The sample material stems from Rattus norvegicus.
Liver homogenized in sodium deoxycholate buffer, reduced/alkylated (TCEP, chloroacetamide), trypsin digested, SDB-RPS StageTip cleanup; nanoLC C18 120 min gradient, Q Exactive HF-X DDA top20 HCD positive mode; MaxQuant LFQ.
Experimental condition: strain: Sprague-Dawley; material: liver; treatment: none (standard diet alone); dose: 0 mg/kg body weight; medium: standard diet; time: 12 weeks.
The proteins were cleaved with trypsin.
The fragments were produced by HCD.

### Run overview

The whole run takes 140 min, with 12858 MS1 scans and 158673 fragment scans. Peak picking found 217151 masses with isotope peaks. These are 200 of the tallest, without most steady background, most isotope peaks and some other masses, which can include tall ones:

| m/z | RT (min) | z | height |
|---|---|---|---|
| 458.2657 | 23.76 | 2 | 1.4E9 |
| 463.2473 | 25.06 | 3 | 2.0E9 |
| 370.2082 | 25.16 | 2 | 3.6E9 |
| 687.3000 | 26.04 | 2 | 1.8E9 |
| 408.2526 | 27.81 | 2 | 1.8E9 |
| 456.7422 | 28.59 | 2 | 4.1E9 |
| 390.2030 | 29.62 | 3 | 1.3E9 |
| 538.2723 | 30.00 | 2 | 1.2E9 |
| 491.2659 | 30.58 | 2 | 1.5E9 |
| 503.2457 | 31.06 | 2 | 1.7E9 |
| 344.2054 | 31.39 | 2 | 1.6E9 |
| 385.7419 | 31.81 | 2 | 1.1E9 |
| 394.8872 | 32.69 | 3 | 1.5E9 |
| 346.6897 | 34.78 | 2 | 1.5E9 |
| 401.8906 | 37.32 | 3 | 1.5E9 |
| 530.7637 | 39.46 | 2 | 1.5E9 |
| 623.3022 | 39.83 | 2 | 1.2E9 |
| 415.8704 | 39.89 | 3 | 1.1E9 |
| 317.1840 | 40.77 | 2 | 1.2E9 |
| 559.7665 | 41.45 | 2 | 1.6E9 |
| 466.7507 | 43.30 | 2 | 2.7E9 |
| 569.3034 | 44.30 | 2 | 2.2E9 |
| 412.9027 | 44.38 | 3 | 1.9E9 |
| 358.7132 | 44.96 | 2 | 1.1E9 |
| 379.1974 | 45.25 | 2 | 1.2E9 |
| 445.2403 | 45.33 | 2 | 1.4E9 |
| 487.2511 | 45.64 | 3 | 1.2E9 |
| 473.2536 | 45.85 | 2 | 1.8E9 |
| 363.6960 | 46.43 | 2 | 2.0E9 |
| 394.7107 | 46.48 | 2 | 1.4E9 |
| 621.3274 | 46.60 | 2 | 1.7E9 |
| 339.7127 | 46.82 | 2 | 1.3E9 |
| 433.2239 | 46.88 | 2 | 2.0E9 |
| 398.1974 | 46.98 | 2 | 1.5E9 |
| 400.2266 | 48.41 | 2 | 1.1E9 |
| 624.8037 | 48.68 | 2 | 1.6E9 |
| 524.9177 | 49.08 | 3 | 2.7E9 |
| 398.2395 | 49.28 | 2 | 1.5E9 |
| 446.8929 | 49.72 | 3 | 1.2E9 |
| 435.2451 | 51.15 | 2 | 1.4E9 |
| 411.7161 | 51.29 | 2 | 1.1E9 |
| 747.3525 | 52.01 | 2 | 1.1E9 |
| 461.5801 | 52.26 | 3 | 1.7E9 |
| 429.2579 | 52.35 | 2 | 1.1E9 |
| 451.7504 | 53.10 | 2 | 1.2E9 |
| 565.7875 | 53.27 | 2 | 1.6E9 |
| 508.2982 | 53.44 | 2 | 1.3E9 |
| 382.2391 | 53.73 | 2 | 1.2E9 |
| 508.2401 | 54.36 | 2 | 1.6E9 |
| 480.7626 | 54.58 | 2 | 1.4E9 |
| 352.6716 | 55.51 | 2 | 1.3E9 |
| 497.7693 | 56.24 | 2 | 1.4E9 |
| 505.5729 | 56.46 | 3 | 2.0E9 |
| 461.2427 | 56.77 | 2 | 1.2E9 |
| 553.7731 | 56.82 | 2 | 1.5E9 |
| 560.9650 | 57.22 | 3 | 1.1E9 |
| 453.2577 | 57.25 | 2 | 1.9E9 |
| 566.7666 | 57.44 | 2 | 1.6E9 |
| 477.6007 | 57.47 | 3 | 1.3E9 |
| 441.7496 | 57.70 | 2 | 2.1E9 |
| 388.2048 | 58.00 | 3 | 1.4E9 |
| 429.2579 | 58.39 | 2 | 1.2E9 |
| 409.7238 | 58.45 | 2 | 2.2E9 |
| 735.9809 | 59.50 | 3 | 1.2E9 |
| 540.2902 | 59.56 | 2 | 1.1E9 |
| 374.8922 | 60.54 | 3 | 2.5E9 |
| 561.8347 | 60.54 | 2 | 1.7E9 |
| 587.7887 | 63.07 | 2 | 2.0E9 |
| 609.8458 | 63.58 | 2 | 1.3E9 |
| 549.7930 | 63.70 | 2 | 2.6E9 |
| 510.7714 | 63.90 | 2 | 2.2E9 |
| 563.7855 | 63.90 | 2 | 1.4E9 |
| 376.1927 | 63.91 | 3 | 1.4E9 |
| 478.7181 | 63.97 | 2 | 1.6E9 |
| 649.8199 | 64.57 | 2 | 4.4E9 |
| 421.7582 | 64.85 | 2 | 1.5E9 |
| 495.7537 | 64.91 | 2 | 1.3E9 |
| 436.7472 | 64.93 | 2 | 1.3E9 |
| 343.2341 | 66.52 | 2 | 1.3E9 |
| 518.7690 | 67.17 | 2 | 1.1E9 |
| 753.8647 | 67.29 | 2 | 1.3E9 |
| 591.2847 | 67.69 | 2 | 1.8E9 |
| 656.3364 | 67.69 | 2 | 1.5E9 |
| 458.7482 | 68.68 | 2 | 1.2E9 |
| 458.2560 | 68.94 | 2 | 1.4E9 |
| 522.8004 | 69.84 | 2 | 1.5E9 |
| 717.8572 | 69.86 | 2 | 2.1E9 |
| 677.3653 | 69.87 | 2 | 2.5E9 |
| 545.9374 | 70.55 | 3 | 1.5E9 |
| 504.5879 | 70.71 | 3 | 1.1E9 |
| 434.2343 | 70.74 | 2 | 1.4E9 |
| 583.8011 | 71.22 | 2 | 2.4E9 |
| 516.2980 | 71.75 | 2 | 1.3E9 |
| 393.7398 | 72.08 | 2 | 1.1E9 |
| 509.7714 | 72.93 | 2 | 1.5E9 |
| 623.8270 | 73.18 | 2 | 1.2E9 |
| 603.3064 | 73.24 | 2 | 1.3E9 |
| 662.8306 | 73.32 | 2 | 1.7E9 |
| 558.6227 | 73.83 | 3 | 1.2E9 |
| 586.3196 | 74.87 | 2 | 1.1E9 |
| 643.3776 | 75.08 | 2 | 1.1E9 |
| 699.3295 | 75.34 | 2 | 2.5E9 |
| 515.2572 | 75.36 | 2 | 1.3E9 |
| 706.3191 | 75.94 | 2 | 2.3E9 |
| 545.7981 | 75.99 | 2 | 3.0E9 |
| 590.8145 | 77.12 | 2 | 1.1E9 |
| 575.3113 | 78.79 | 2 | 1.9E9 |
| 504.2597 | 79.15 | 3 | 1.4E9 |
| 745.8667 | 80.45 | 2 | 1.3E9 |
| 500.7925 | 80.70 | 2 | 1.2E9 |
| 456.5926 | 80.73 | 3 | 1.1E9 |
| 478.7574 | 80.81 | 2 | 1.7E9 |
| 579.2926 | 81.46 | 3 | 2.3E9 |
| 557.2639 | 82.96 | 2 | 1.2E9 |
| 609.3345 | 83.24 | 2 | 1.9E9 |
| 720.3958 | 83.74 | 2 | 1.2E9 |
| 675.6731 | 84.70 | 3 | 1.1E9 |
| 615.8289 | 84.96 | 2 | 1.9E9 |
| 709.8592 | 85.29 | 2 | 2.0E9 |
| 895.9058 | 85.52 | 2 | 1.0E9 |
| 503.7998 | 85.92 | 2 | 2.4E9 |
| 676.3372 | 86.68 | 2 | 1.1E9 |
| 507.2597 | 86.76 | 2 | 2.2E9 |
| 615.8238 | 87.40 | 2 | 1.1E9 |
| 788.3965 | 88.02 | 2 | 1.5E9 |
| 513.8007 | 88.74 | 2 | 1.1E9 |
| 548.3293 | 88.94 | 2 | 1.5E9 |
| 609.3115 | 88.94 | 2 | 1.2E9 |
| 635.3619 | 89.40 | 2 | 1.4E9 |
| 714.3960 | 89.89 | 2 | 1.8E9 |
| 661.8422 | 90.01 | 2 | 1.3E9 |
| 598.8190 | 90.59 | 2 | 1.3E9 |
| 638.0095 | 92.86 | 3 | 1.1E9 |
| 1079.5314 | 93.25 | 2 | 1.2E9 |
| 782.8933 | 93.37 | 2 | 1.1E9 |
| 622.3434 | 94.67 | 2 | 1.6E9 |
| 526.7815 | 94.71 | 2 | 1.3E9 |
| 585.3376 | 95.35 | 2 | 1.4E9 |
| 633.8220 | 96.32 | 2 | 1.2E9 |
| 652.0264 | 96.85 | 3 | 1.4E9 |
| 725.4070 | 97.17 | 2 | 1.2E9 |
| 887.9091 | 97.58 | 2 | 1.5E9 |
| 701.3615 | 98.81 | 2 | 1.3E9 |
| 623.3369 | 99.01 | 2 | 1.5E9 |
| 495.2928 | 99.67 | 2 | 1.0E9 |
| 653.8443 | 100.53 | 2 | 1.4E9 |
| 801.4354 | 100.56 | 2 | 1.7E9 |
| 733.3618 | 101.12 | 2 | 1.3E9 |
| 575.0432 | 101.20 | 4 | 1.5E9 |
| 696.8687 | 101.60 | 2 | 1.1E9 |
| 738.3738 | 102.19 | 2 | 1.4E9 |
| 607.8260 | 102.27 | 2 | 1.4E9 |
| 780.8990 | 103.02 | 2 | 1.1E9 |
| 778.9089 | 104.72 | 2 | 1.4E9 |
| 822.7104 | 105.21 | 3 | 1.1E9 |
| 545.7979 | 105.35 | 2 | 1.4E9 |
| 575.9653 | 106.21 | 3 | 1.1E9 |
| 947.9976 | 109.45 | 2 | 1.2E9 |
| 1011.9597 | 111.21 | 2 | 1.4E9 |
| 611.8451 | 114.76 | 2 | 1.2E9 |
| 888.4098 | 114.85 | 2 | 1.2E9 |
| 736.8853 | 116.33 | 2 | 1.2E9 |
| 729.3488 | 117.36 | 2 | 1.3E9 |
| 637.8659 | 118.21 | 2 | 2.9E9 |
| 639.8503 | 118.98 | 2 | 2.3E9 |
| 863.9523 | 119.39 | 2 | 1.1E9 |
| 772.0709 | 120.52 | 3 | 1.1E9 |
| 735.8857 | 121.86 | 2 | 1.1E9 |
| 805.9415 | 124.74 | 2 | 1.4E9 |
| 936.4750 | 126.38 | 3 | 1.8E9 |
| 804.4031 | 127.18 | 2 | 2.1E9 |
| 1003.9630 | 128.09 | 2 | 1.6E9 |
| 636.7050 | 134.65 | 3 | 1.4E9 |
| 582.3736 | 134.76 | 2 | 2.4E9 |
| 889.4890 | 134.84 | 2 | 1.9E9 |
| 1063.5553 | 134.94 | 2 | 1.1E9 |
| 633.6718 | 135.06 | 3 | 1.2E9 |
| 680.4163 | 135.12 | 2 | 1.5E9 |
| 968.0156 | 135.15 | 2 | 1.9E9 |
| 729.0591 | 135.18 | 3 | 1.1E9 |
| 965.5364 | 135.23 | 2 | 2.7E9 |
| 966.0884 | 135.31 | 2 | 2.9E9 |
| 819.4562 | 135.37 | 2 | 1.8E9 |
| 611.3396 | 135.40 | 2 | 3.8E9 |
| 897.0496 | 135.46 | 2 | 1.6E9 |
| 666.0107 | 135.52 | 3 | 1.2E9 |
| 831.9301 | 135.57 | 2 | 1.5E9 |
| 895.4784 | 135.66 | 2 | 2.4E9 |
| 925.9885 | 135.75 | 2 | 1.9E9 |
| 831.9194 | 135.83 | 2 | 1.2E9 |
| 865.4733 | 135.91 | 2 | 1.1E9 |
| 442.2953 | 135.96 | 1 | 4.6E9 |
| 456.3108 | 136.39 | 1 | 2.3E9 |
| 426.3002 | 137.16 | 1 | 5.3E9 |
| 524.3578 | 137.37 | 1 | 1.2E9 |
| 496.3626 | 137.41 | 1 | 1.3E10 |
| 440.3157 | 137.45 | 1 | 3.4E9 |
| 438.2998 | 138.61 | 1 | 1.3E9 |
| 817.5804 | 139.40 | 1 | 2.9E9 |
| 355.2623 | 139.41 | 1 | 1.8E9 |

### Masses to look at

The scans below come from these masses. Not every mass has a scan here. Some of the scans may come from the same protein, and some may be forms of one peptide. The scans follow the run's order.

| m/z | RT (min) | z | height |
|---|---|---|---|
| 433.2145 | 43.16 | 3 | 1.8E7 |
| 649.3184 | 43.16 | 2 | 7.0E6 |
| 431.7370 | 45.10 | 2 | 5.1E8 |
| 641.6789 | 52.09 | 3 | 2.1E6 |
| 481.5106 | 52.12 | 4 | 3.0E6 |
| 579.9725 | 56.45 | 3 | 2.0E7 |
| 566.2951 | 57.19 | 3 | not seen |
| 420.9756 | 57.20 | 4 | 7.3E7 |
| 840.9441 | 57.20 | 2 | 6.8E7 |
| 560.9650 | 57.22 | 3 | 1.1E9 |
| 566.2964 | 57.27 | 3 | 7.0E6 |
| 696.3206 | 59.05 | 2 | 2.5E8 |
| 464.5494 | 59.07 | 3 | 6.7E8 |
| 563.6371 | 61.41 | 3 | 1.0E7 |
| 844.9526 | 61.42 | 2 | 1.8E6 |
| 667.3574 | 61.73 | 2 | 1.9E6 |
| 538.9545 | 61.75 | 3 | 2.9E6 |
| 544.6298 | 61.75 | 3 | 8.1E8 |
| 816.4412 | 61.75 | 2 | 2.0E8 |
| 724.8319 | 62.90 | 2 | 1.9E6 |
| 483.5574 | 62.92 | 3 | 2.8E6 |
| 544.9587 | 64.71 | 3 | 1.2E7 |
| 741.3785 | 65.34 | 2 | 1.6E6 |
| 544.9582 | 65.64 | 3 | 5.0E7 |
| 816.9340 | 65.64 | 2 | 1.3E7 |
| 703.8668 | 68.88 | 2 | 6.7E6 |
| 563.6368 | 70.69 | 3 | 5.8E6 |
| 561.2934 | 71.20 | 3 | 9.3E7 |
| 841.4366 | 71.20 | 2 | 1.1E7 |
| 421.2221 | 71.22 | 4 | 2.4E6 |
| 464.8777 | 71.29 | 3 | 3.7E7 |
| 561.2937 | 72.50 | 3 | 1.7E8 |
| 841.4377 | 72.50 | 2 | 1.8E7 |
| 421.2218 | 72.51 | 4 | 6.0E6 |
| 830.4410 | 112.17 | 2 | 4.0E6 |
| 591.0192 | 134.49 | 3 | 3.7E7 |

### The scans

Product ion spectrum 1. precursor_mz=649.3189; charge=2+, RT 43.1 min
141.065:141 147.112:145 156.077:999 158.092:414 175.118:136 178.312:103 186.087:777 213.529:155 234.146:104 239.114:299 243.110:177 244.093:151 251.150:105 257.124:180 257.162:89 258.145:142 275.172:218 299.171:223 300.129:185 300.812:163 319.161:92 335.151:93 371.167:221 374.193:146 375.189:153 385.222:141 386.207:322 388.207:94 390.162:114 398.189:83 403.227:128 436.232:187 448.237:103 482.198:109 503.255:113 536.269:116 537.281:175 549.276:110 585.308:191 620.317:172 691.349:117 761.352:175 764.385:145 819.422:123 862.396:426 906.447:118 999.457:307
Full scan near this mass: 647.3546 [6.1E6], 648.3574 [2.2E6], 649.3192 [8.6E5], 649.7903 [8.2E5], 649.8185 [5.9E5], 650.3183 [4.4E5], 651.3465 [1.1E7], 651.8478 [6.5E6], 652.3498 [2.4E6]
Peptide candidates:
* NAIHTYVQAGSH - 0.99
Assigned peaks:
y1	156.077
b2	186.087
y8	862.396
a2	158.092
y9	999.457
HT internal	239.114
b3	299.171
y4	371.167
b4	436.232
y3	300.129
QAG internal	257.124
y2	243.110
b5	537.281
y7	761.352
y5-NH3	482.198
IH internal	251.150

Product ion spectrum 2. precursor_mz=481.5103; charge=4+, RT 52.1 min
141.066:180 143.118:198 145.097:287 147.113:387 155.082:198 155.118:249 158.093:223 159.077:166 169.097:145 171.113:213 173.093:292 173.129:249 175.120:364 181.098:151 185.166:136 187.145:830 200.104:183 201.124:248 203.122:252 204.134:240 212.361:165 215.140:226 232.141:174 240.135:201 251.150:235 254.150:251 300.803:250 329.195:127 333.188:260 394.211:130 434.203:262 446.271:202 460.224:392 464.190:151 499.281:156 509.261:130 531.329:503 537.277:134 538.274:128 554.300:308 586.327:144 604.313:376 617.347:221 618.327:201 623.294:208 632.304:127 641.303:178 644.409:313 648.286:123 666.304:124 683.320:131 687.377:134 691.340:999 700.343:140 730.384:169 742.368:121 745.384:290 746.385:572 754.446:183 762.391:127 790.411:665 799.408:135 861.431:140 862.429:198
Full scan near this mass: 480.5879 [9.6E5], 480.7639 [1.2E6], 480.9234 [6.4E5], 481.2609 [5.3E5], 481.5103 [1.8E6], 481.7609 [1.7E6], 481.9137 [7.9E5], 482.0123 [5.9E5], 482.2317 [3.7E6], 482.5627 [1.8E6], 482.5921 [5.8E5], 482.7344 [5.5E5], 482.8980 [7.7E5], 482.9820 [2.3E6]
Peptide candidates:
* NAIHTYVQAGSHIAAK[Carbamidomethyl]GK - 0.35
Assigned peaks:
y5	531.329
y1	147.113
y6	644.409
y11-NH3(2+)	554.300
y2	204.134
a2	158.093
b6	700.343
b7	799.408
b5	537.277
b6-NH3	683.320

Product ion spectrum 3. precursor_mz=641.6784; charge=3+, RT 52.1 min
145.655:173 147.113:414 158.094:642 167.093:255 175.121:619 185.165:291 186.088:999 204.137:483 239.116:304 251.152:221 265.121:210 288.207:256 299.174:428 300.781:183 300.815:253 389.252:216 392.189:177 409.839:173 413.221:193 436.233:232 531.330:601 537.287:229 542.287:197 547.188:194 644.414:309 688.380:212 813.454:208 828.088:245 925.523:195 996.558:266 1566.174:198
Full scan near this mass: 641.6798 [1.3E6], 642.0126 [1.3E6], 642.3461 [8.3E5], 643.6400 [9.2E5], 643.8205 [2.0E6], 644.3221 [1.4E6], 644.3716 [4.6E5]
Against scan 1, this peptide measures about 625.39 Da heavier. Shared peaks include scan 1's b2, b3, b4 and b5. Shifted by that mass: that scan's y3 to 925.523 (y9 here), y4 to 996.558 (y10 here).
Peptide candidates:
* NAIHTYVQAGSHIAAK[Carbamidomethyl]GK - 0.85
Assigned peaks:
b2	186.088
a2	158.094
y5	531.330
y2	204.137
b3	299.174
y1	147.113
y6	644.414
HT internal	239.116
y10	996.558
b4	436.233
b5	537.287
IH internal	251.152
y3	389.252
TY internal	265.121
y9	925.523

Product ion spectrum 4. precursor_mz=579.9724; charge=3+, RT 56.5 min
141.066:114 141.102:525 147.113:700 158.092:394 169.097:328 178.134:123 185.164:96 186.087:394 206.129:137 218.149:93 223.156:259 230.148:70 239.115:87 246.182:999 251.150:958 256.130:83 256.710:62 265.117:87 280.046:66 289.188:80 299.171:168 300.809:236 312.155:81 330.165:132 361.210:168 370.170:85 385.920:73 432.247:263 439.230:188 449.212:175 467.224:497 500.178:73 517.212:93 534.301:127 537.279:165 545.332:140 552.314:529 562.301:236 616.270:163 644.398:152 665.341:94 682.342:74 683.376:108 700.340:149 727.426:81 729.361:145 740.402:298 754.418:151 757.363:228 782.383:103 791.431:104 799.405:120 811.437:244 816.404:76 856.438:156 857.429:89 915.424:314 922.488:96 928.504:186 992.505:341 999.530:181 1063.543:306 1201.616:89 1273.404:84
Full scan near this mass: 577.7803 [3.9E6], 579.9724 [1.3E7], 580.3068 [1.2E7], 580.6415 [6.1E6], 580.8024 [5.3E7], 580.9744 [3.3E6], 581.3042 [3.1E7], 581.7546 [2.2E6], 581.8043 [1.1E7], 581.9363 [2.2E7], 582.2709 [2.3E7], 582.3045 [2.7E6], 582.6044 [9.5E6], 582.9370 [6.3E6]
Relative to scan 3, the neutral mass is about 185.12 Da lighter. Recurring here: that scan's b2, b3, b5 and y1. Moved by the same mass: that scan's y9 to 740.402 (y7 here), y10 to 811.437 (y8 here).
Peptide candidates:
* NAIHTYVQAGSH[Carbamidomethyl]IAAK - 0.70
Assigned peaks:
y1	147.113
a2	158.092
b2	186.087
y7	740.402
y8	811.437
b3	299.171
b5	537.279
b6	700.340
b7	799.405
y6	683.376
b7-NH3	782.383
y9-NH3	922.488
y2	218.149
y11	1201.616
y3	289.188

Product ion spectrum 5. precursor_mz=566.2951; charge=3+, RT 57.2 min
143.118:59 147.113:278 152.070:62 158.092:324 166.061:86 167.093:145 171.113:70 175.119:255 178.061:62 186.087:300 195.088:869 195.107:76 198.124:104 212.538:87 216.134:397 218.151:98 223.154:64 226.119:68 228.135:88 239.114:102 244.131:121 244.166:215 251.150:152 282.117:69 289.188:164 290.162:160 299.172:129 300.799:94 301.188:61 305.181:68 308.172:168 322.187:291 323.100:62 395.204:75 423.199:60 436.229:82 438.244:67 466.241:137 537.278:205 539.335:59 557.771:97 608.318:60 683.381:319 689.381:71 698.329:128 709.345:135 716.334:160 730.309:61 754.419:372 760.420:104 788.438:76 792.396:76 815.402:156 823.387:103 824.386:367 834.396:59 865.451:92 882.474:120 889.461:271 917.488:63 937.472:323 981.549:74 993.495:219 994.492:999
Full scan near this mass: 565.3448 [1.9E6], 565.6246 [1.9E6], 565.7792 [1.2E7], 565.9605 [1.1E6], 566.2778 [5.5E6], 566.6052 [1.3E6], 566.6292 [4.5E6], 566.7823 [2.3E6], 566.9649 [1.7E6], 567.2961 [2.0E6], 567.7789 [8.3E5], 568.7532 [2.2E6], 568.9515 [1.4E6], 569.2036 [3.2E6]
Peptide candidates: no reliable match

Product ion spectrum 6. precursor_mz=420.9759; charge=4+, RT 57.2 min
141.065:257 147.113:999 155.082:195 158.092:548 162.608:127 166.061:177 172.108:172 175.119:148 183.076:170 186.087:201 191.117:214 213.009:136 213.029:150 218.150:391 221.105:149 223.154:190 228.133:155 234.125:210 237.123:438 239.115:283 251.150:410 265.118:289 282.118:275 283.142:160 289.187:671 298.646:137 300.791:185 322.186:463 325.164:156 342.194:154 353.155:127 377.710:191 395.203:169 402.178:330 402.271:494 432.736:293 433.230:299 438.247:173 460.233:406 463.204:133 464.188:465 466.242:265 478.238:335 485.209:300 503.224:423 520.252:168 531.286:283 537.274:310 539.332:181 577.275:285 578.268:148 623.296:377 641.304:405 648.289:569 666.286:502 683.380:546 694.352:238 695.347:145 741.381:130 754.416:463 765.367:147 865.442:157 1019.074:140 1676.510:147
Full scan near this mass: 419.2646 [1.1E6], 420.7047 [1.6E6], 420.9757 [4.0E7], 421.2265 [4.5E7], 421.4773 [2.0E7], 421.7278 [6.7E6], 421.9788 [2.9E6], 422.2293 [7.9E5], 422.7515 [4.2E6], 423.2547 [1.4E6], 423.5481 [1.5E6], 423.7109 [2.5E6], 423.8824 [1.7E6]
Relative to scan 3, this peptide measures about 242.14 Da lighter. The peaks in common include scan 3's b2, b5 and y1. Moved by the same mass: scan 3's y5 to 289.187 (y3 here), y6 to 402.271 (y4 here), y9 to 683.380 (y7 here), y10 to 754.416 (y8 here).
Peptide candidates:
* NAIHTYVQAGSHIAAK - 0.99
Assigned peaks:
y1	147.113
y3	289.187
a2	158.092
y7	683.380
y4	402.271
AIH internal	322.186
y8	754.416
y2	218.150
HTY internal	402.178
b5	537.274
y9-NH3(2+)	433.230
y9-H2O(2+)	432.736
GSH internal	282.118
b2	186.087
y8(2+)	377.710
y5	539.332
GSHI internal	395.203
b5-NH3	520.252
y9-NH3	865.442
y7(2+)	342.194
AGSH internal	353.155

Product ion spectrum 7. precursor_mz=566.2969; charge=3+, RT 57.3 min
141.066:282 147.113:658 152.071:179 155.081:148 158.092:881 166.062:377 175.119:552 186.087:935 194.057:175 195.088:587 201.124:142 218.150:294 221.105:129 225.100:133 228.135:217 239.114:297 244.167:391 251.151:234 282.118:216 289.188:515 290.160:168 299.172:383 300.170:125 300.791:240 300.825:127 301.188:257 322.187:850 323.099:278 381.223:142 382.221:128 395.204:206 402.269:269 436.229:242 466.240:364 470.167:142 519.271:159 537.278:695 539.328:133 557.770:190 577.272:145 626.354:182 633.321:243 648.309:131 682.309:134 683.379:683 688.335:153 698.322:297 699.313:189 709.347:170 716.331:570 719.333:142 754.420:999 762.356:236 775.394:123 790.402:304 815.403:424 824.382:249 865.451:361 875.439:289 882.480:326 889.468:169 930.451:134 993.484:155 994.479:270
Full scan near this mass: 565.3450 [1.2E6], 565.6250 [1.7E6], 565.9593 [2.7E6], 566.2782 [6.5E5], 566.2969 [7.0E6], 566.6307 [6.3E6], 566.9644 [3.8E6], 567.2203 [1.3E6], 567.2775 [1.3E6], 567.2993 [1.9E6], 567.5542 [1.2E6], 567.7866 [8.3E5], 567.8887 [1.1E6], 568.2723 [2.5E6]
Peptide candidates: unidentified

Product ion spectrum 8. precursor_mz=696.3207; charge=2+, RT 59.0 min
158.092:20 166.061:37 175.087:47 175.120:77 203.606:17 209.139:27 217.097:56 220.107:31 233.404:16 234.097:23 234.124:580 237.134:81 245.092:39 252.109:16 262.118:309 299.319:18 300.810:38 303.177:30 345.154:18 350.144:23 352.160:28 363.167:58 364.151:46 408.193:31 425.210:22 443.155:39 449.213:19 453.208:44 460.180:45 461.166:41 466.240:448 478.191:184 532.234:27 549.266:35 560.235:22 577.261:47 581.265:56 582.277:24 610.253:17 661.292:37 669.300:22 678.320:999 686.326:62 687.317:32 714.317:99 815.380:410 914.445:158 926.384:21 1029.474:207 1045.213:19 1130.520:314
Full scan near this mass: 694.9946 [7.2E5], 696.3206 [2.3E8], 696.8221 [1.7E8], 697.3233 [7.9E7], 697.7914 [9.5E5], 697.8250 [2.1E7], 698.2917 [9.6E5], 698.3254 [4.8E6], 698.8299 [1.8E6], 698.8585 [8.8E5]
Peptide candidates:
* NFTDVHPDYGAR - 0.99
Assigned peaks:
y6	678.320
a2	234.124
y4	466.240
y7	815.380
y10	1130.520
b2	262.118
y9	1029.474
b4	478.191
y8	914.445
b6	714.317
VH internal	237.134
y1	175.120
a6	686.326
b3	363.167
y5	581.265
b5	577.261
FTD internal	364.151
b4-H2O	460.180
TDVH internal	453.208
b4-NH3	461.166
b2-NH3	245.092
y6-NH3	661.292
a5	549.266
parent-H2O(2+)	687.317
y7(2+)	408.193
y3	303.177
DVH internal	352.160
VH-CO internal	209.139
HPD internal	350.144
b5-NH3	560.235
y1-NH3	158.092
y4-NH3	449.213
b3-H2O	345.154

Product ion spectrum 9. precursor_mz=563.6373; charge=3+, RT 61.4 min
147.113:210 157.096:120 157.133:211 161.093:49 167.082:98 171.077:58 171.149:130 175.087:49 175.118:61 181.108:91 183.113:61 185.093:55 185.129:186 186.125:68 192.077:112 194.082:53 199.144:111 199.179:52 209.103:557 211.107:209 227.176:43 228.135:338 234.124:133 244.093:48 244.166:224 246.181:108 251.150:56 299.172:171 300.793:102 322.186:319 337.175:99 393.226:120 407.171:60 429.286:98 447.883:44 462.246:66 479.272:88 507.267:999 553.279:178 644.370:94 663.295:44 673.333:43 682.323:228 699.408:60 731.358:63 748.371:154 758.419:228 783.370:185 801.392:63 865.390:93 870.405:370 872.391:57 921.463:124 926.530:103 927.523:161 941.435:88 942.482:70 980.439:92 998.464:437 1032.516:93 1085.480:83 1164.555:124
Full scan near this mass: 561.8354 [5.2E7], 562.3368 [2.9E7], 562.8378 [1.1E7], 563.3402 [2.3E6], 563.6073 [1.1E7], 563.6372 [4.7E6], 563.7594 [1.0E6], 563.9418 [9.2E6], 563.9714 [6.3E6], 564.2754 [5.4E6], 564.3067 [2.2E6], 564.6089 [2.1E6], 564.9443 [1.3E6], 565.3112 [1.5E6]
Peptide candidates:
* VQALLDQYNSQK[Carbamidomethyl]PK - 0.90
Assigned peaks:
b2	228.135
y6	758.419
y2	244.166
y1	147.113
b2-NH3	211.107
b3	299.172
y7	921.463
y9	1164.555
y3	429.286
y5	644.370
y8-NH3	1032.516

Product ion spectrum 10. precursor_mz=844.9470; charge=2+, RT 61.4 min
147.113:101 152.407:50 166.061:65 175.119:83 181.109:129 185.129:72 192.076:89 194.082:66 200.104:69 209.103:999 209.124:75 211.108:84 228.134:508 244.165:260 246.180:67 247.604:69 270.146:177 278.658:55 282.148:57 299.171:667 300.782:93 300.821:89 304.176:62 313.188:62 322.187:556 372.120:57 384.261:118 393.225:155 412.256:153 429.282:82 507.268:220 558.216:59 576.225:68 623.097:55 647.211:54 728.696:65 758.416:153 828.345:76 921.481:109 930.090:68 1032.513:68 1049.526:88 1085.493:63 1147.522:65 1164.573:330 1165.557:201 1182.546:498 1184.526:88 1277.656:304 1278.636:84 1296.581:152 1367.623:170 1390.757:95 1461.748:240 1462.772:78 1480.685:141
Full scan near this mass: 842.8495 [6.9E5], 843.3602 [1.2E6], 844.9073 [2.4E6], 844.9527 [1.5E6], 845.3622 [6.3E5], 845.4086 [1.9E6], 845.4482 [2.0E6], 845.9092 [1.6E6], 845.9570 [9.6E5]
The same neutral mass as scan 9, at another charge and at about the same time. Shared peaks include that scan's b2, b3, y1, y2, y3, y6, y7 and y9.
Peptide candidates:
* VQALLDQYNSQK[Carbamidomethyl]PK - 0.90
Assigned peaks:
b3	299.171
b2	228.134
y9	1164.573
y10	1277.656
y2	244.165
b4	412.256
y6	758.416
a4	384.261
y7	921.481
y1	147.113
y8	1049.526
b2-NH3	211.108
y3	429.282
y8-NH3	1032.513
QAL internal	313.188
b3-NH3	282.148

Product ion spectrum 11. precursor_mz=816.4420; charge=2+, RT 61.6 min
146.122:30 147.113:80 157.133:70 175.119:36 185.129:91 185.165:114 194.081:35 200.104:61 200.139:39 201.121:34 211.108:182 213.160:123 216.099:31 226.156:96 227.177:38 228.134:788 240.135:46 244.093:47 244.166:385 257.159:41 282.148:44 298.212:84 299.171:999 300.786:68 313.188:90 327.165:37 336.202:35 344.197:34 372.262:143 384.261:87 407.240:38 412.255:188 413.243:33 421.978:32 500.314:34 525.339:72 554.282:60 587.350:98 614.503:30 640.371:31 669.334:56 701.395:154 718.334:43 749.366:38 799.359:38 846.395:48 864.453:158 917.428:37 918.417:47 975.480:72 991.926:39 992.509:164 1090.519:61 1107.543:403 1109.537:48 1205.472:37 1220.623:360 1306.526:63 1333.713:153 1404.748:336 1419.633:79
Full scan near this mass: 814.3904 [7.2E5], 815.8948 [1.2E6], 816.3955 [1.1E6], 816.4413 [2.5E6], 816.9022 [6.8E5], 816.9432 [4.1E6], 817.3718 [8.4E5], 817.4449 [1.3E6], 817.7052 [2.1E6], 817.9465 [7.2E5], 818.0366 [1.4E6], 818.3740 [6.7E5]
Compared with scan 10, this peptide measures about 57.01 Da lighter. Recurring here: that scan's b2, b3, b4, y1 and y2. Shifted by that mass: that scan's y3 to 372.262, y6 to 701.395, y7 to 864.453, y8 to 992.509, y9 to 1107.543.
Peptide candidates:
* VQALLDQYNSQKPK - 0.99
Assigned peaks:
b3	299.171
b2	228.134
y9	1107.543
y2	244.166
y10	1220.623
y12	1404.748
b4	412.255
b2-NH3	211.108
y8	992.509
y7	864.453
y6	701.395
y11	1333.713
y3	372.262
y5	587.350
y2-H2O	226.156
AL internal	185.129
QAL internal	313.188
a4	384.261
ALL internal	298.212
y1	147.113
y8-NH3	975.480
b5	525.339
AL-CO internal	157.133
QA internal	200.104
y9-NH3	1090.519
y9(2+)	554.282
DQ internal	244.093
b3-NH3	282.148
QK internal	257.159
a2	200.139
LL internal	227.177
y4	500.314
b6	640.371
SQ internal	216.099

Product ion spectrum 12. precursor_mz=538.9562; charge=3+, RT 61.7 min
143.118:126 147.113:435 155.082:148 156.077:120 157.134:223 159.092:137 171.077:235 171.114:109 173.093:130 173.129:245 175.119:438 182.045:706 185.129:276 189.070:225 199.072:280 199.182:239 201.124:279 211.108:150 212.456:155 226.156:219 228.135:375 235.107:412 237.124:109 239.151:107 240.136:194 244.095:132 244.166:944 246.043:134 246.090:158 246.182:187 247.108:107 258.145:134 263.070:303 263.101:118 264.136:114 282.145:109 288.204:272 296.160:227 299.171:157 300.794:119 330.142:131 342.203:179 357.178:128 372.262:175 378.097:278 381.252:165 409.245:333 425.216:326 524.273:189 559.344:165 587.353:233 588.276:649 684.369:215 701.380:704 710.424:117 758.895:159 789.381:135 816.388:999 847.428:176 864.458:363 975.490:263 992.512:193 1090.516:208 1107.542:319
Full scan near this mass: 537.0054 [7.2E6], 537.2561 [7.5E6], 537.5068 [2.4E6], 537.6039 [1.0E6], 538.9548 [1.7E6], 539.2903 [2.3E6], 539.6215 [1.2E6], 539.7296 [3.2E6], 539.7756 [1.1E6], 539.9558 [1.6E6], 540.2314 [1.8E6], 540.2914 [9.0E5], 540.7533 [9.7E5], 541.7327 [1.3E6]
Peptide candidates: not identified

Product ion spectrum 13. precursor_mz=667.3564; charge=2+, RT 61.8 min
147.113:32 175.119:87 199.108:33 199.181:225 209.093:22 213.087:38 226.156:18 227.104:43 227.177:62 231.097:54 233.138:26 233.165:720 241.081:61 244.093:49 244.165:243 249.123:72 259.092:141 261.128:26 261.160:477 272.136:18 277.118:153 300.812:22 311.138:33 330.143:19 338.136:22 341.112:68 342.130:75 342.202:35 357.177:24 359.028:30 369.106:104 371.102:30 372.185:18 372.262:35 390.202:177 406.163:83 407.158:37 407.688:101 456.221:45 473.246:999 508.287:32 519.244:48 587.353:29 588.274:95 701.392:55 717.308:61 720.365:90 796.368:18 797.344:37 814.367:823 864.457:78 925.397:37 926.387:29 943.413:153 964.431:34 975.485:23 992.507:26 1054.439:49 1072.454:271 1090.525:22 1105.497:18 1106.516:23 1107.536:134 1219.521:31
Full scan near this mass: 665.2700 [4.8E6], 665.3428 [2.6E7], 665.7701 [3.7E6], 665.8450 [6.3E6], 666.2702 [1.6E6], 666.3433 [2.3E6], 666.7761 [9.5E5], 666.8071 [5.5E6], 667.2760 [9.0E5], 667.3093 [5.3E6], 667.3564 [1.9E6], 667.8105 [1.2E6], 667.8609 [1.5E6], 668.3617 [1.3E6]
Against scan 11, the neutral mass is about 298.17 Da lighter. The two peak together, so the shorter may have broken off the longer in the ion source. Shared peaks include that scan's y1, y2, y3, y5, y6, y7, y8 and y9. Shifted by that mass: scan 11's b6 to 342.202 (b3 here).
Peptide candidates:
* LLDQYNSQKPK - 0.90
Assigned peaks:
y2	244.165
a2	199.181
y9	1107.536
y7	864.457
b2	227.177
y6	701.392
b3	342.202
y3	372.262
y1	147.113
y5	587.353
y8	992.507
y8-NH3	975.485
y9-NH3	1090.525
y2-H2O	226.156

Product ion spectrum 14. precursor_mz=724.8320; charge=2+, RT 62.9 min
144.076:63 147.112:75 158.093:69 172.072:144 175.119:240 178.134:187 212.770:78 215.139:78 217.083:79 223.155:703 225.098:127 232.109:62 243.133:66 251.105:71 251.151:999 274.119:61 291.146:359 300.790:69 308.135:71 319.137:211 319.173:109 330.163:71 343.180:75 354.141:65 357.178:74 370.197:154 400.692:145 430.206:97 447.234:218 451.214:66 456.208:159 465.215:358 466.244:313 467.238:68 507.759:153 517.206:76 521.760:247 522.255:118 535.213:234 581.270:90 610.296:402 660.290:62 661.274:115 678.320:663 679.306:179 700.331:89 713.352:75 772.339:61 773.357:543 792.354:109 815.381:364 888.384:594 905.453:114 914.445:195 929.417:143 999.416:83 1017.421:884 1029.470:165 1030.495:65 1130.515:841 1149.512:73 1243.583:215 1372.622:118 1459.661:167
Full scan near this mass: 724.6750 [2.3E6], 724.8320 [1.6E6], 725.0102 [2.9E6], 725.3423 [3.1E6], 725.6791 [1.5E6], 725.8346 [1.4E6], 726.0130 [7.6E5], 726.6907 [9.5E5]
Compared with scan 8, this peptide measures about 57.02 Da heavier. The peaks in common include scan 8's y1, y4, y5, y6, y7, y8, y9 and y10. Moved by the same mass: that scan's b2 to 319.137, b4 to 535.213.
Peptide candidates:
* [Carbamidomethyl]-NFTDVHPDYGAR - 0.85
Assigned peaks:
y10	1130.515
y6	678.320
y7	815.381
a2	291.146
y4	466.244
y1	175.119
b4	535.213
b2	319.137
y8	914.445
y9	1029.470
b1	172.072
y5	581.270
b4-H2O	517.206
y1-NH3	158.093
a1	144.076

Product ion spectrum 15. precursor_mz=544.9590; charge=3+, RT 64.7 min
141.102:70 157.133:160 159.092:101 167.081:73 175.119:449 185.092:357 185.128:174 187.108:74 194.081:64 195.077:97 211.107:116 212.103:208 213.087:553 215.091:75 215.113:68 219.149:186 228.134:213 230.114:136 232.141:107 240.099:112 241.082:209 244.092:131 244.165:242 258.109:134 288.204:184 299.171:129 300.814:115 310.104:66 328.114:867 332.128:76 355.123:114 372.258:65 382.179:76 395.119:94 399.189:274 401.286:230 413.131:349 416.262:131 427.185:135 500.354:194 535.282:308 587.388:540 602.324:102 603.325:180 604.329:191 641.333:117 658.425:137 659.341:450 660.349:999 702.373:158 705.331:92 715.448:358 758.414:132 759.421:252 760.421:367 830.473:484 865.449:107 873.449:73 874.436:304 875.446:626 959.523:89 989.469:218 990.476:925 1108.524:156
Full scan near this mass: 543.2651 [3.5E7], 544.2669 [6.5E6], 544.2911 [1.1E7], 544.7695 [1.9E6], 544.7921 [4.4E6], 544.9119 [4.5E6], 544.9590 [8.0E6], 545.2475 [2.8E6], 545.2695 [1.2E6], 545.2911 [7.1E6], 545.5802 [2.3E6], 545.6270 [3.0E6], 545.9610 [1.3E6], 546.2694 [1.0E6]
Against scan 11, this peptide measures about 0.99 Da heavier. Shared peaks include that scan's b2, b3, y2 and y3. Moved by the same mass: scan 11's y6 to 702.373, y7 to 865.449, y9 to 1108.524.
Peptide candidates:
* VQALLDQYN[Deamidated]SQKPK - 0.55
* VQALLDQYNSQ[Deamidated]KPK - 0.20
Assigned peaks for the leading candidate:
y11-NH3(2+)	659.341
y2	244.165
b2	228.134
y6	702.373
y9	1108.524
b3	299.171
b2-NH3	211.107
y7	865.449
y3	372.258

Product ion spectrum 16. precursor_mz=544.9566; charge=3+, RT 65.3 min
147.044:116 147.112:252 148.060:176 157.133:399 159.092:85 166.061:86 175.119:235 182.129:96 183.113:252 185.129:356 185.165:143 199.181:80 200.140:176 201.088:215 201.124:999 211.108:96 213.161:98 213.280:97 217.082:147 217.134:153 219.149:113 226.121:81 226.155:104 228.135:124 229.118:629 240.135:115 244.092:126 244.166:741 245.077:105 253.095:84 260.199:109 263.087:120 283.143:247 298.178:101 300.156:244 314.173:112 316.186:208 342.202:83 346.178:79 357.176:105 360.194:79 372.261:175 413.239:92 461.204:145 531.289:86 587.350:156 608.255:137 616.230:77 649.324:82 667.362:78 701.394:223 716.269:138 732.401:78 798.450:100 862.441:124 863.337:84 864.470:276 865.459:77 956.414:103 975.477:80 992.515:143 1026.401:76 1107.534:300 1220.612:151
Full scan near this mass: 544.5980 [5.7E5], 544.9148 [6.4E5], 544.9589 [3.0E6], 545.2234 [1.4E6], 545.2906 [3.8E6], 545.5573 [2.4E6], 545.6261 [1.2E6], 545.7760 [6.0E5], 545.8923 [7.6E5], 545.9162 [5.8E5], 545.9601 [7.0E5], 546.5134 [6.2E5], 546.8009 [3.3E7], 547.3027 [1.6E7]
Relative to scan 11, the neutral mass is about 0.98 Da heavier. Shared peaks include scan 11's y1, y2, y3, y5, y6, y8, y9 and y10. Moved by the same mass: that scan's b2 to 229.118, b3 to 300.156, b4 to 413.239.
Peptide candidates:
* VQ[Deamidated]ALLDQYNSQKPK - 0.95
Assigned peaks:
a2	201.124
y2	244.166
b2	229.118
AL-CO internal	157.133
AL internal	185.129
y9	1107.534
y1	147.112
b3	300.156
y6	701.394
Q[Deamidated]A internal	201.088
y3	372.261
y5	587.350
y10	1220.612
y8	992.515
DQ internal	244.092
Q[Deamidated]AL internal	314.173
LDQ internal	357.176
y2-H2O	226.155
b2-H2O	211.108
b4	413.239
LLD internal	342.202
y8-NH3	975.477
y11(2+)	667.362

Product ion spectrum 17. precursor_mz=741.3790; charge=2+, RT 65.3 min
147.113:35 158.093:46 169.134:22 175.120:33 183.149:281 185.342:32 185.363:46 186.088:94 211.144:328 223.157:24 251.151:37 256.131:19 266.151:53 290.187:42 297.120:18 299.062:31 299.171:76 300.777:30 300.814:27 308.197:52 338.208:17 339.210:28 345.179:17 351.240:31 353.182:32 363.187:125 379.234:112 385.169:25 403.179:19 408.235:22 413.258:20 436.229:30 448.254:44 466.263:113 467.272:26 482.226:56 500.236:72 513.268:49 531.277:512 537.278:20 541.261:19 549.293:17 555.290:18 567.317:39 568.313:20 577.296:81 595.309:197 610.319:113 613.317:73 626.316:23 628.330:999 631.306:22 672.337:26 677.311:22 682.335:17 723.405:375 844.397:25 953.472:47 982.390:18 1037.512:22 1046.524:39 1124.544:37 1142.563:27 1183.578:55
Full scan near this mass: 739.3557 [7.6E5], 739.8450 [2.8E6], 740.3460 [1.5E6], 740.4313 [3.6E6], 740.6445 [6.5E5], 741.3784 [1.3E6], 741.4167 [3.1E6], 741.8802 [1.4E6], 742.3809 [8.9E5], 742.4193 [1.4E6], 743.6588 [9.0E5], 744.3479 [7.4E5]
Relative to scan 1, the neutral mass is about 184.12 Da heavier. Recurring here: that scan's b2, b3, b4 and b5. Moved by the same mass: scan 1's y4 to 555.290 (y6 here), y8 to 1046.524 (y10 here), y9 to 1183.578 (y11 here).
Peptide candidates:
* NAIHTYVQAGSHIA - 0.80
Assigned peaks:
b2	186.088
b3	299.171
y11	1183.578
a2	158.093
y10	1046.524
b11-H2O	1124.544
b4	436.229
b11	1142.563
b12-H2O(2+)	631.306
b10-H2O	1037.512
a4	408.235
b5	537.278
y6	555.290
b6-H2O	682.335

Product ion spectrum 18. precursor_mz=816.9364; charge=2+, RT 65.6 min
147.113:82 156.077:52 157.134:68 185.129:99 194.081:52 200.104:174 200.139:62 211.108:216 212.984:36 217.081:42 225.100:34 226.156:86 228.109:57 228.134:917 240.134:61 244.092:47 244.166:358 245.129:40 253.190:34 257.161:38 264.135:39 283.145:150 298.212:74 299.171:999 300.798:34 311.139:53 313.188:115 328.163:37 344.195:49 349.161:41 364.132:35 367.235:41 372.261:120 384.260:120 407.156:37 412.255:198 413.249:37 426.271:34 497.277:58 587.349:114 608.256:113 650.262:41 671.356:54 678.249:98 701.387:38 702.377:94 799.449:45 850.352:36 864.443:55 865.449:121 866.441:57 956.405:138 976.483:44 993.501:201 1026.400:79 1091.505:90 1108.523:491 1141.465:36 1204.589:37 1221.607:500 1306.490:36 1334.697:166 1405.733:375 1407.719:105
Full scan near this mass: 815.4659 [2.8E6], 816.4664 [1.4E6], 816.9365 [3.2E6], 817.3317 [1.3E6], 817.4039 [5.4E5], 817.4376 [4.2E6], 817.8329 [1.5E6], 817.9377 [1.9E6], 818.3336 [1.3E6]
Same neutral mass as scan 16, in a different charge state and at about the same time. A modification may sit on another residue here, which would move the fragments between the two sites. The peaks in common include that scan's y1, y2, y3 and y5.
Peptide candidates:
* VQALLDQYN[Deamidated]SQKPK - 0.95
Assigned peaks:
b3	299.171
b2	228.134
y10	1221.607
y9	1108.523
y12	1405.733
y2	244.166
b2-NH3	211.108
y8	993.501
b4	412.255
QA internal	200.104
y11	1334.697
y7	865.449
y3	372.261
a4	384.260
QAL internal	313.188
y5	587.349
AL internal	185.129
y6	702.377
y9-NH3	1091.505
y2-H2O	226.156
y1	147.113
ALL internal	298.212
AL-CO internal	157.134
a2	200.139
SQK internal	344.195
DQ internal	244.092
y8-NH3	976.483
QK internal	257.161
y10-NH3	1204.589
DQY internal	407.156
QALL internal	426.271

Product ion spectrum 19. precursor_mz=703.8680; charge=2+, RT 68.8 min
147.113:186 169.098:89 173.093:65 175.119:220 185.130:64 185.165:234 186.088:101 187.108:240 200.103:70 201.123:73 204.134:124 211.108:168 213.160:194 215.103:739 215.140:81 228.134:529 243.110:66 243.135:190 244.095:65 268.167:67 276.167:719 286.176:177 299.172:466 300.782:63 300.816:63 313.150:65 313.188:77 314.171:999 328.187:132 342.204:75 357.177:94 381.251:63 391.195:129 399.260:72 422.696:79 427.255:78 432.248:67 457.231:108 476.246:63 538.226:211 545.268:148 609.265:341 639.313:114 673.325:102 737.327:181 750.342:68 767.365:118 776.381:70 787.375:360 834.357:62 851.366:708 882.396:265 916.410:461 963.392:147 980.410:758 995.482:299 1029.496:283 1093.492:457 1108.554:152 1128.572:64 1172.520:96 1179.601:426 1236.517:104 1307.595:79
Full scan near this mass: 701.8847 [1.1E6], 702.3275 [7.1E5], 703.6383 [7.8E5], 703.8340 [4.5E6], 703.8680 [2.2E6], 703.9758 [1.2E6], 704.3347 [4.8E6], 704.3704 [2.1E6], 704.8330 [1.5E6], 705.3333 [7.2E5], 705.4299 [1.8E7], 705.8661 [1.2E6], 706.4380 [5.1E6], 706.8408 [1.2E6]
Against scan 11, this peptide measures about 225.15 Da lighter. Shared peaks include scan 11's b2, b3 and y1. Moved by the same mass: that scan's y6 to 476.246 (y4 here), y7 to 639.313 (y5 here), y8 to 767.365 (y6 here), y9 to 882.396 (y7 here), y10 to 995.482 (y8 here).
Peptide candidates:
* VQALLDQYNSQK - 0.99
Assigned peaks:
b2	228.134
b3	299.172
y10	1179.601
y8	995.482
y7	882.396
y1	147.113
b2-NH3	211.108
y9	1108.554
y6	767.365
y5	639.313
LDQ internal	357.177
QAL internal	313.188
LLD internal	342.204
y6-NH3	750.342
y4	476.246

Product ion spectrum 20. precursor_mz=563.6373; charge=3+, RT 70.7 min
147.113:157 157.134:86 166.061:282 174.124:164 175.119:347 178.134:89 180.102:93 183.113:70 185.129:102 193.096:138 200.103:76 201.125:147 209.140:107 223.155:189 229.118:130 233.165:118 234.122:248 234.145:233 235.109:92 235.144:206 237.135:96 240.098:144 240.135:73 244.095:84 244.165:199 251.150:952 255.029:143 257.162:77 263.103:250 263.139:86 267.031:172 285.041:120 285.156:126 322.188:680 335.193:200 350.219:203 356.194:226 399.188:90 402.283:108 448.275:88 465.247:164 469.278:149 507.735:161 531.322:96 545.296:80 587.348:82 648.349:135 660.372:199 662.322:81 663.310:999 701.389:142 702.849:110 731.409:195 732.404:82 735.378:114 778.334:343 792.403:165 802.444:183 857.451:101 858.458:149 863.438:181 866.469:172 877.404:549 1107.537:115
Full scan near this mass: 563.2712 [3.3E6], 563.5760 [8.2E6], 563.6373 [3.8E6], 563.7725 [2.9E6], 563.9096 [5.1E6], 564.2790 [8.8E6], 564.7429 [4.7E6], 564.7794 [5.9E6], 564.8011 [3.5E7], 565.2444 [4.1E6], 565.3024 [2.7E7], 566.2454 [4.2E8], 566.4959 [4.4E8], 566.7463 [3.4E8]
Peptide candidates:
* [Carbamidomethyl]-VQALLDQYNSQKPK - 0.40
Assigned peaks:
b3	356.194
y2	244.165
y1	147.113
b4	469.278
y6	701.389
b2	285.156
y9	1107.537
y5	587.348
a2	257.162

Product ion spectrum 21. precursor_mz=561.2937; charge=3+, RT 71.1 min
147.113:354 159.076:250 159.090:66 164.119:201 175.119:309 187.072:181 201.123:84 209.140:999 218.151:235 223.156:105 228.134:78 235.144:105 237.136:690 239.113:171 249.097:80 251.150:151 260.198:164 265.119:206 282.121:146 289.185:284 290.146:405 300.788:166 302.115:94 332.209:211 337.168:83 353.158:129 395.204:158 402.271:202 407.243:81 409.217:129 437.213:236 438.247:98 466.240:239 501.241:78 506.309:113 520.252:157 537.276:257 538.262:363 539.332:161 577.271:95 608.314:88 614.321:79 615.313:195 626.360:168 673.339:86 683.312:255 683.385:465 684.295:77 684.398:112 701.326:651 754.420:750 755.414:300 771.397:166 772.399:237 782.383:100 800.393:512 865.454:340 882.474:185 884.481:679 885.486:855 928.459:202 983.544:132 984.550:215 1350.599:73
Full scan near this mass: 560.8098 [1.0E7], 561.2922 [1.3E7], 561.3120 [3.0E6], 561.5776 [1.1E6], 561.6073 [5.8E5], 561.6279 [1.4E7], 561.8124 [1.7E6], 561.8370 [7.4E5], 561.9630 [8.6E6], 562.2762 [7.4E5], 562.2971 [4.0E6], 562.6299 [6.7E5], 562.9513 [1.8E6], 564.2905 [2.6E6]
Against scan 6, the neutral mass is about 0.98 Da heavier. The peaks in common include scan 6's y1, y2, y3, y4, y5, y7 and y8. Moved by the same mass: that scan's b2 to 187.072, b5 to 538.262.
Peptide candidates:
* N[Deamidated]AIHTYVQAGSHIAAK - 0.98
Assigned peaks:
y8	754.420
b6	701.326
b7	800.393
y7	683.385
b5	538.262
y1	147.113
y9-NH3	865.454
y3	289.185
b6-H2O	683.312
a2	159.076
a7	772.399
b4	437.213
y2	218.151
TY internal	265.119
b8	928.459
y4	402.271
y9	882.474
b2	187.072
HT internal	239.113
y6	626.360
y5	539.332
GSHI internal	395.204
b5-H2O	520.252
IH internal	251.150
GSH internal	282.121
AGSH internal	353.158
a4	409.217
IH-CO internal	223.156
b7-H2O	782.383
y2-NH3	201.123
y12-H2O(2+)	614.321
VQ internal	228.134
b6-NH3	684.295

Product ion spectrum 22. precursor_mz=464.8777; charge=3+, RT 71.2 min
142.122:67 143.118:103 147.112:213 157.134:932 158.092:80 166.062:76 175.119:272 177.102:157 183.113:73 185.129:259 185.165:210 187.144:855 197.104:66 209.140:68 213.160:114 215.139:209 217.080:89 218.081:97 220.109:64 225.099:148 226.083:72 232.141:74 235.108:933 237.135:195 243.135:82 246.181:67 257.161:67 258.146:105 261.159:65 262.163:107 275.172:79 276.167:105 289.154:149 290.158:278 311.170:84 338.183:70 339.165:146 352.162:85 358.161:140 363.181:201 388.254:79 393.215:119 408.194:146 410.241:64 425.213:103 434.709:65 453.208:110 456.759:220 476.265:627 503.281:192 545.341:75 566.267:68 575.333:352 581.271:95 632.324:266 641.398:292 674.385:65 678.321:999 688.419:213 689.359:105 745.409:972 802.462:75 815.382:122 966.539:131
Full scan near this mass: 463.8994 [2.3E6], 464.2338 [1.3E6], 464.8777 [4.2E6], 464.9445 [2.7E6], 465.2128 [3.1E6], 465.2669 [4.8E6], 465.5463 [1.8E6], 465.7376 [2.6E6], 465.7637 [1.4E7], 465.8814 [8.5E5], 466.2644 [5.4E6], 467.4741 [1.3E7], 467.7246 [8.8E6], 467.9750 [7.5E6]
Peptide candidates:
* N[Deamidated]FTDVHPDYGAR - 0.40
Assigned peaks:
y6	678.321
a2	235.108
y1	175.119
y7(2+)	408.194
b6(2+)	358.161
y7	815.382
TDVH internal	453.208
y5	581.271
DVH internal	352.162
y1-NH3	158.092

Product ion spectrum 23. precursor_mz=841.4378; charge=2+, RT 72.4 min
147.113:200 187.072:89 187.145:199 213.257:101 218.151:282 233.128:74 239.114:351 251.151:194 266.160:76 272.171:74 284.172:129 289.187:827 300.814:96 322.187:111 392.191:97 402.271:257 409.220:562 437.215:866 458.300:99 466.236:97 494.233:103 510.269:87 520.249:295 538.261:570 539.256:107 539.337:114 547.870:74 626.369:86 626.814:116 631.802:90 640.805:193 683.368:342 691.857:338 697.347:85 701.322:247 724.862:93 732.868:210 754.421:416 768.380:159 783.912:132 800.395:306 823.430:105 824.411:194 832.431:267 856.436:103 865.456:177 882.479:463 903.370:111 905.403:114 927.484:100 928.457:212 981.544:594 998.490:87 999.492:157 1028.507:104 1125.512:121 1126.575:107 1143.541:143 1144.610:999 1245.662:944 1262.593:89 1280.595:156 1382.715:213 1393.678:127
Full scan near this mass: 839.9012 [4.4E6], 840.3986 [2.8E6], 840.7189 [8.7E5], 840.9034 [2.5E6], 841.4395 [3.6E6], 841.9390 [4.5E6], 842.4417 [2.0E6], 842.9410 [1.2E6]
Same neutral mass as scan 21, at another charge. The peaks in common include scan 21's y1, y2, y3, y4, y5, y6, y8 and y9.
Peptide candidates:
* N[Deamidated]AIHTYVQAGSHIAAK - 0.99
Assigned peaks:
y11	1144.610
y12	1245.662
b4	437.215
y3	289.187
y10	981.544
b5	538.261
a4	409.220
y9	882.479
y8	754.421
HT internal	239.114
y13(2+)	691.857
b7	800.395
b5-H2O	520.249
y2	218.151
parent-H2O(2+)	832.431
y4	402.271
b6	701.322
y13	1382.715
b8	928.457
b14(2+)	732.868
y1	147.113
IH internal	251.151
b12(2+)	640.805
y9-NH3	865.456
b15(2+)	768.380
b9	999.492
b12	1280.595
b11	1143.541
y15(2+)	783.912
b13	1393.678
y5	539.337
AIH internal	322.187
b12-H2O(2+)	631.802
b12-H2O	1262.593
b2	187.072
a5	510.269
y6	626.369
b13(2+)	697.347

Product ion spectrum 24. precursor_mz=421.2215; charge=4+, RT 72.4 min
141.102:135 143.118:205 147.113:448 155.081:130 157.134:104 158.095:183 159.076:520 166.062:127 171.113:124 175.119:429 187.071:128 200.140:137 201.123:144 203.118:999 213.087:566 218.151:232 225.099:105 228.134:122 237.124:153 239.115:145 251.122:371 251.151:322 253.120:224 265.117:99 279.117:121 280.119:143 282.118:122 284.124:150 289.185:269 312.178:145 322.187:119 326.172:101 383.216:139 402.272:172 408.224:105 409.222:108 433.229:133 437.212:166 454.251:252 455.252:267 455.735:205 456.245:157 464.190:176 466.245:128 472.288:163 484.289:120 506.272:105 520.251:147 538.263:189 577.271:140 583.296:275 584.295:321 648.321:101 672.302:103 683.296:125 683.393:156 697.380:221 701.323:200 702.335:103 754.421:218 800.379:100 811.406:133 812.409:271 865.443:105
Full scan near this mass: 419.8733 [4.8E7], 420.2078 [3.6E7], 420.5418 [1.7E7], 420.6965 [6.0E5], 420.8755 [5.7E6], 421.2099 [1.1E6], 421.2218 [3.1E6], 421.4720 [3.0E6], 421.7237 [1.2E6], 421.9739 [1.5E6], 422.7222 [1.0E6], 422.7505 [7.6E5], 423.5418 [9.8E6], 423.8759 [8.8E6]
Same neutral mass as scan 21, at another charge. The peaks in common include that scan's b6, b7, y1, y2, y3, y4, y7 and y8.
Peptide candidates:
* N[Deamidated]AIHTYVQAGSHIAAK - 0.98
Assigned peaks:
a2	159.076
y1	147.113
y3	289.185
y2	218.151
y8	754.421
b6	701.323
b5	538.263
y4	402.272
b4	437.212
y7	683.393
b5-H2O	520.251
y2-NH3	201.123
y2-H2O	200.140
y9-NH3(2+)	433.229
b2	187.071
GSH internal	282.118
AIH internal	322.187
a4	409.222
y9-NH3	865.443
b7	800.379

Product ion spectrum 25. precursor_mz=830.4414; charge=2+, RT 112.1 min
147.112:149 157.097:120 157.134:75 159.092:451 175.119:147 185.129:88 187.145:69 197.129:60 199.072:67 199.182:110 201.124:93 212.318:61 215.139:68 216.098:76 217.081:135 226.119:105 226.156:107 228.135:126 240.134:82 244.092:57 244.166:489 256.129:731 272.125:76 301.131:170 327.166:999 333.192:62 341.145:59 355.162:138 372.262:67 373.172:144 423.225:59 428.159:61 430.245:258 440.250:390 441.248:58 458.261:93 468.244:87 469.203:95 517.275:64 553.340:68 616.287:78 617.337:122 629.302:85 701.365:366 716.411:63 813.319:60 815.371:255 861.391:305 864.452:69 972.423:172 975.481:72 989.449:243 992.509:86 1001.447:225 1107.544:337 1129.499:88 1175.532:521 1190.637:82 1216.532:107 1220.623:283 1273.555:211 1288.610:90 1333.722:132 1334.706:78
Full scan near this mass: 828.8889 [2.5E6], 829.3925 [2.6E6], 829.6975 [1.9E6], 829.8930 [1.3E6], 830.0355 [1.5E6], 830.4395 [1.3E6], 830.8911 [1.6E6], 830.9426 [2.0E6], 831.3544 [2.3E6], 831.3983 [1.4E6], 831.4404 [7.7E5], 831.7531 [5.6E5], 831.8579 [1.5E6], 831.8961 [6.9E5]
Compared with scan 11, the neutral mass is about 28.00 Da heavier. Shared peaks include that scan's y1, y2, y3, y7, y8, y9, y10 and y11. Shifted by that mass: that scan's b2 to 256.129, b3 to 327.166, b4 to 440.250, b5 to 553.340.
Peptide candidates:
* [Formyl]-VQALLDQYNSQKPK - 0.90
Assigned peaks:
b3	327.166
b2	256.129
y2	244.166
b4	440.250
y9	1107.544
y10	1220.623
y1	147.112
y11	1333.722
a2	228.135
y2-H2O	226.156
b11	1288.610
y8	992.509
y8-NH3	975.481
y7	864.452
b5	553.340
y3	372.262
b4-NH3	423.225
SQKP internal	441.248

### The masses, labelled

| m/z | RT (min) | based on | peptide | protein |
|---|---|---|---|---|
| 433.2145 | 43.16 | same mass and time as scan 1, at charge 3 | NAIHTYVQAGSH | Cat |
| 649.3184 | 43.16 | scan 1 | NAIHTYVQAGSH | Cat |
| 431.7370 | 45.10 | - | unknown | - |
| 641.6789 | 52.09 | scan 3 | NAIHTYVQAGSHIAAK[Carbamidomethyl]GK | Cat |
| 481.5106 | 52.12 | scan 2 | NAIHTYVQAGSHIAAK[Carbamidomethyl]GK (only a guess) | Cat, if the peptide is right |
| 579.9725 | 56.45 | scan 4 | NAIHTYVQAGSH[Carbamidomethyl]IAAK (uncertain) | Cat, if the peptide is right |
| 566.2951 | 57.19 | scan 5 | unknown | - |
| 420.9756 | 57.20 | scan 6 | NAIHTYVQAGSHIAAK | Cat |
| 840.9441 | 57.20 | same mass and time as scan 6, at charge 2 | NAIHTYVQAGSHIAAK | Cat |
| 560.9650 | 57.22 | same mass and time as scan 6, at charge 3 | NAIHTYVQAGSHIAAK | Cat |
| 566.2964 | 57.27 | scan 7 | unknown | - |
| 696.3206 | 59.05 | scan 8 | NFTDVHPDYGAR | Cat |
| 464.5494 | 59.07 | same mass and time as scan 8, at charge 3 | NFTDVHPDYGAR | Cat |
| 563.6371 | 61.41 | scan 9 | VQALLDQYNSQK[Carbamidomethyl]PK | Cat |
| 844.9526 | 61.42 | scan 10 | VQALLDQYNSQK[Carbamidomethyl]PK | Cat |
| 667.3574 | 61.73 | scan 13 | LLDQYNSQKPK | Cat |
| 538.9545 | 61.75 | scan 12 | unknown | - |
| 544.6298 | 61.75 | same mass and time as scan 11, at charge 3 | VQALLDQYNSQKPK | Cat |
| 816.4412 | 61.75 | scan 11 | VQALLDQYNSQKPK | Cat |
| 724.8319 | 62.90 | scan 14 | [Carbamidomethyl]-NFTDVHPDYGAR | Cat |
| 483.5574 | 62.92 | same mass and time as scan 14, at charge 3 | [Carbamidomethyl]-NFTDVHPDYGAR | Cat |
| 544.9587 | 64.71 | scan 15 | VQALLDQYN[Deamidated]SQKPK (uncertain) | Cat, if the peptide is right |
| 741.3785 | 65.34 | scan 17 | NAIHTYVQAGSHIA (uncertain) | Cat, if the peptide is right |
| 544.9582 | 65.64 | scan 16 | VQ[Deamidated]ALLDQYNSQKPK | Cat |
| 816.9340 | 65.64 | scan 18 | VQALLDQYN[Deamidated]SQKPK | Cat |
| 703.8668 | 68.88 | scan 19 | VQALLDQYNSQK | Cat |
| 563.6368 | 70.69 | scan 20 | [Carbamidomethyl]-VQALLDQYNSQKPK (only a guess) | Cat, if the peptide is right |
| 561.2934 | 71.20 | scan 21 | N[Deamidated]AIHTYVQAGSHIAAK | Cat |
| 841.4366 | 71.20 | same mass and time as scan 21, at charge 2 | N[Deamidated]AIHTYVQAGSHIAAK | Cat |
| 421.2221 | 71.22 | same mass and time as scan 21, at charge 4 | N[Deamidated]AIHTYVQAGSHIAAK | Cat |
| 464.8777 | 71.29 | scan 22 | N[Deamidated]FTDVHPDYGAR (only a guess) | Cat, if the peptide is right |
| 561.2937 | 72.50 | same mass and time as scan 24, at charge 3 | N[Deamidated]AIHTYVQAGSHIAAK | Cat |
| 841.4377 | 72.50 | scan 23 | N[Deamidated]AIHTYVQAGSHIAAK | Cat |
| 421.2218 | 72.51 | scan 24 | N[Deamidated]AIHTYVQAGSHIAAK | Cat |
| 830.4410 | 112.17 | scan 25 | [Formyl]-VQALLDQYNSQKPK | Cat |
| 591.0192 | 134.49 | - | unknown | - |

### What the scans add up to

- Scans 1, 3, 6, 8, 9, 10, 11, 13, 14, 16, 18, 19, 21, 23, 24 and 25: 7 peptides of Catalase (Cat, P04762). These scans cover residues 481-524 of its 527 residues. Scans 2, 4, 15, 17, 20 and 22 may belong here too.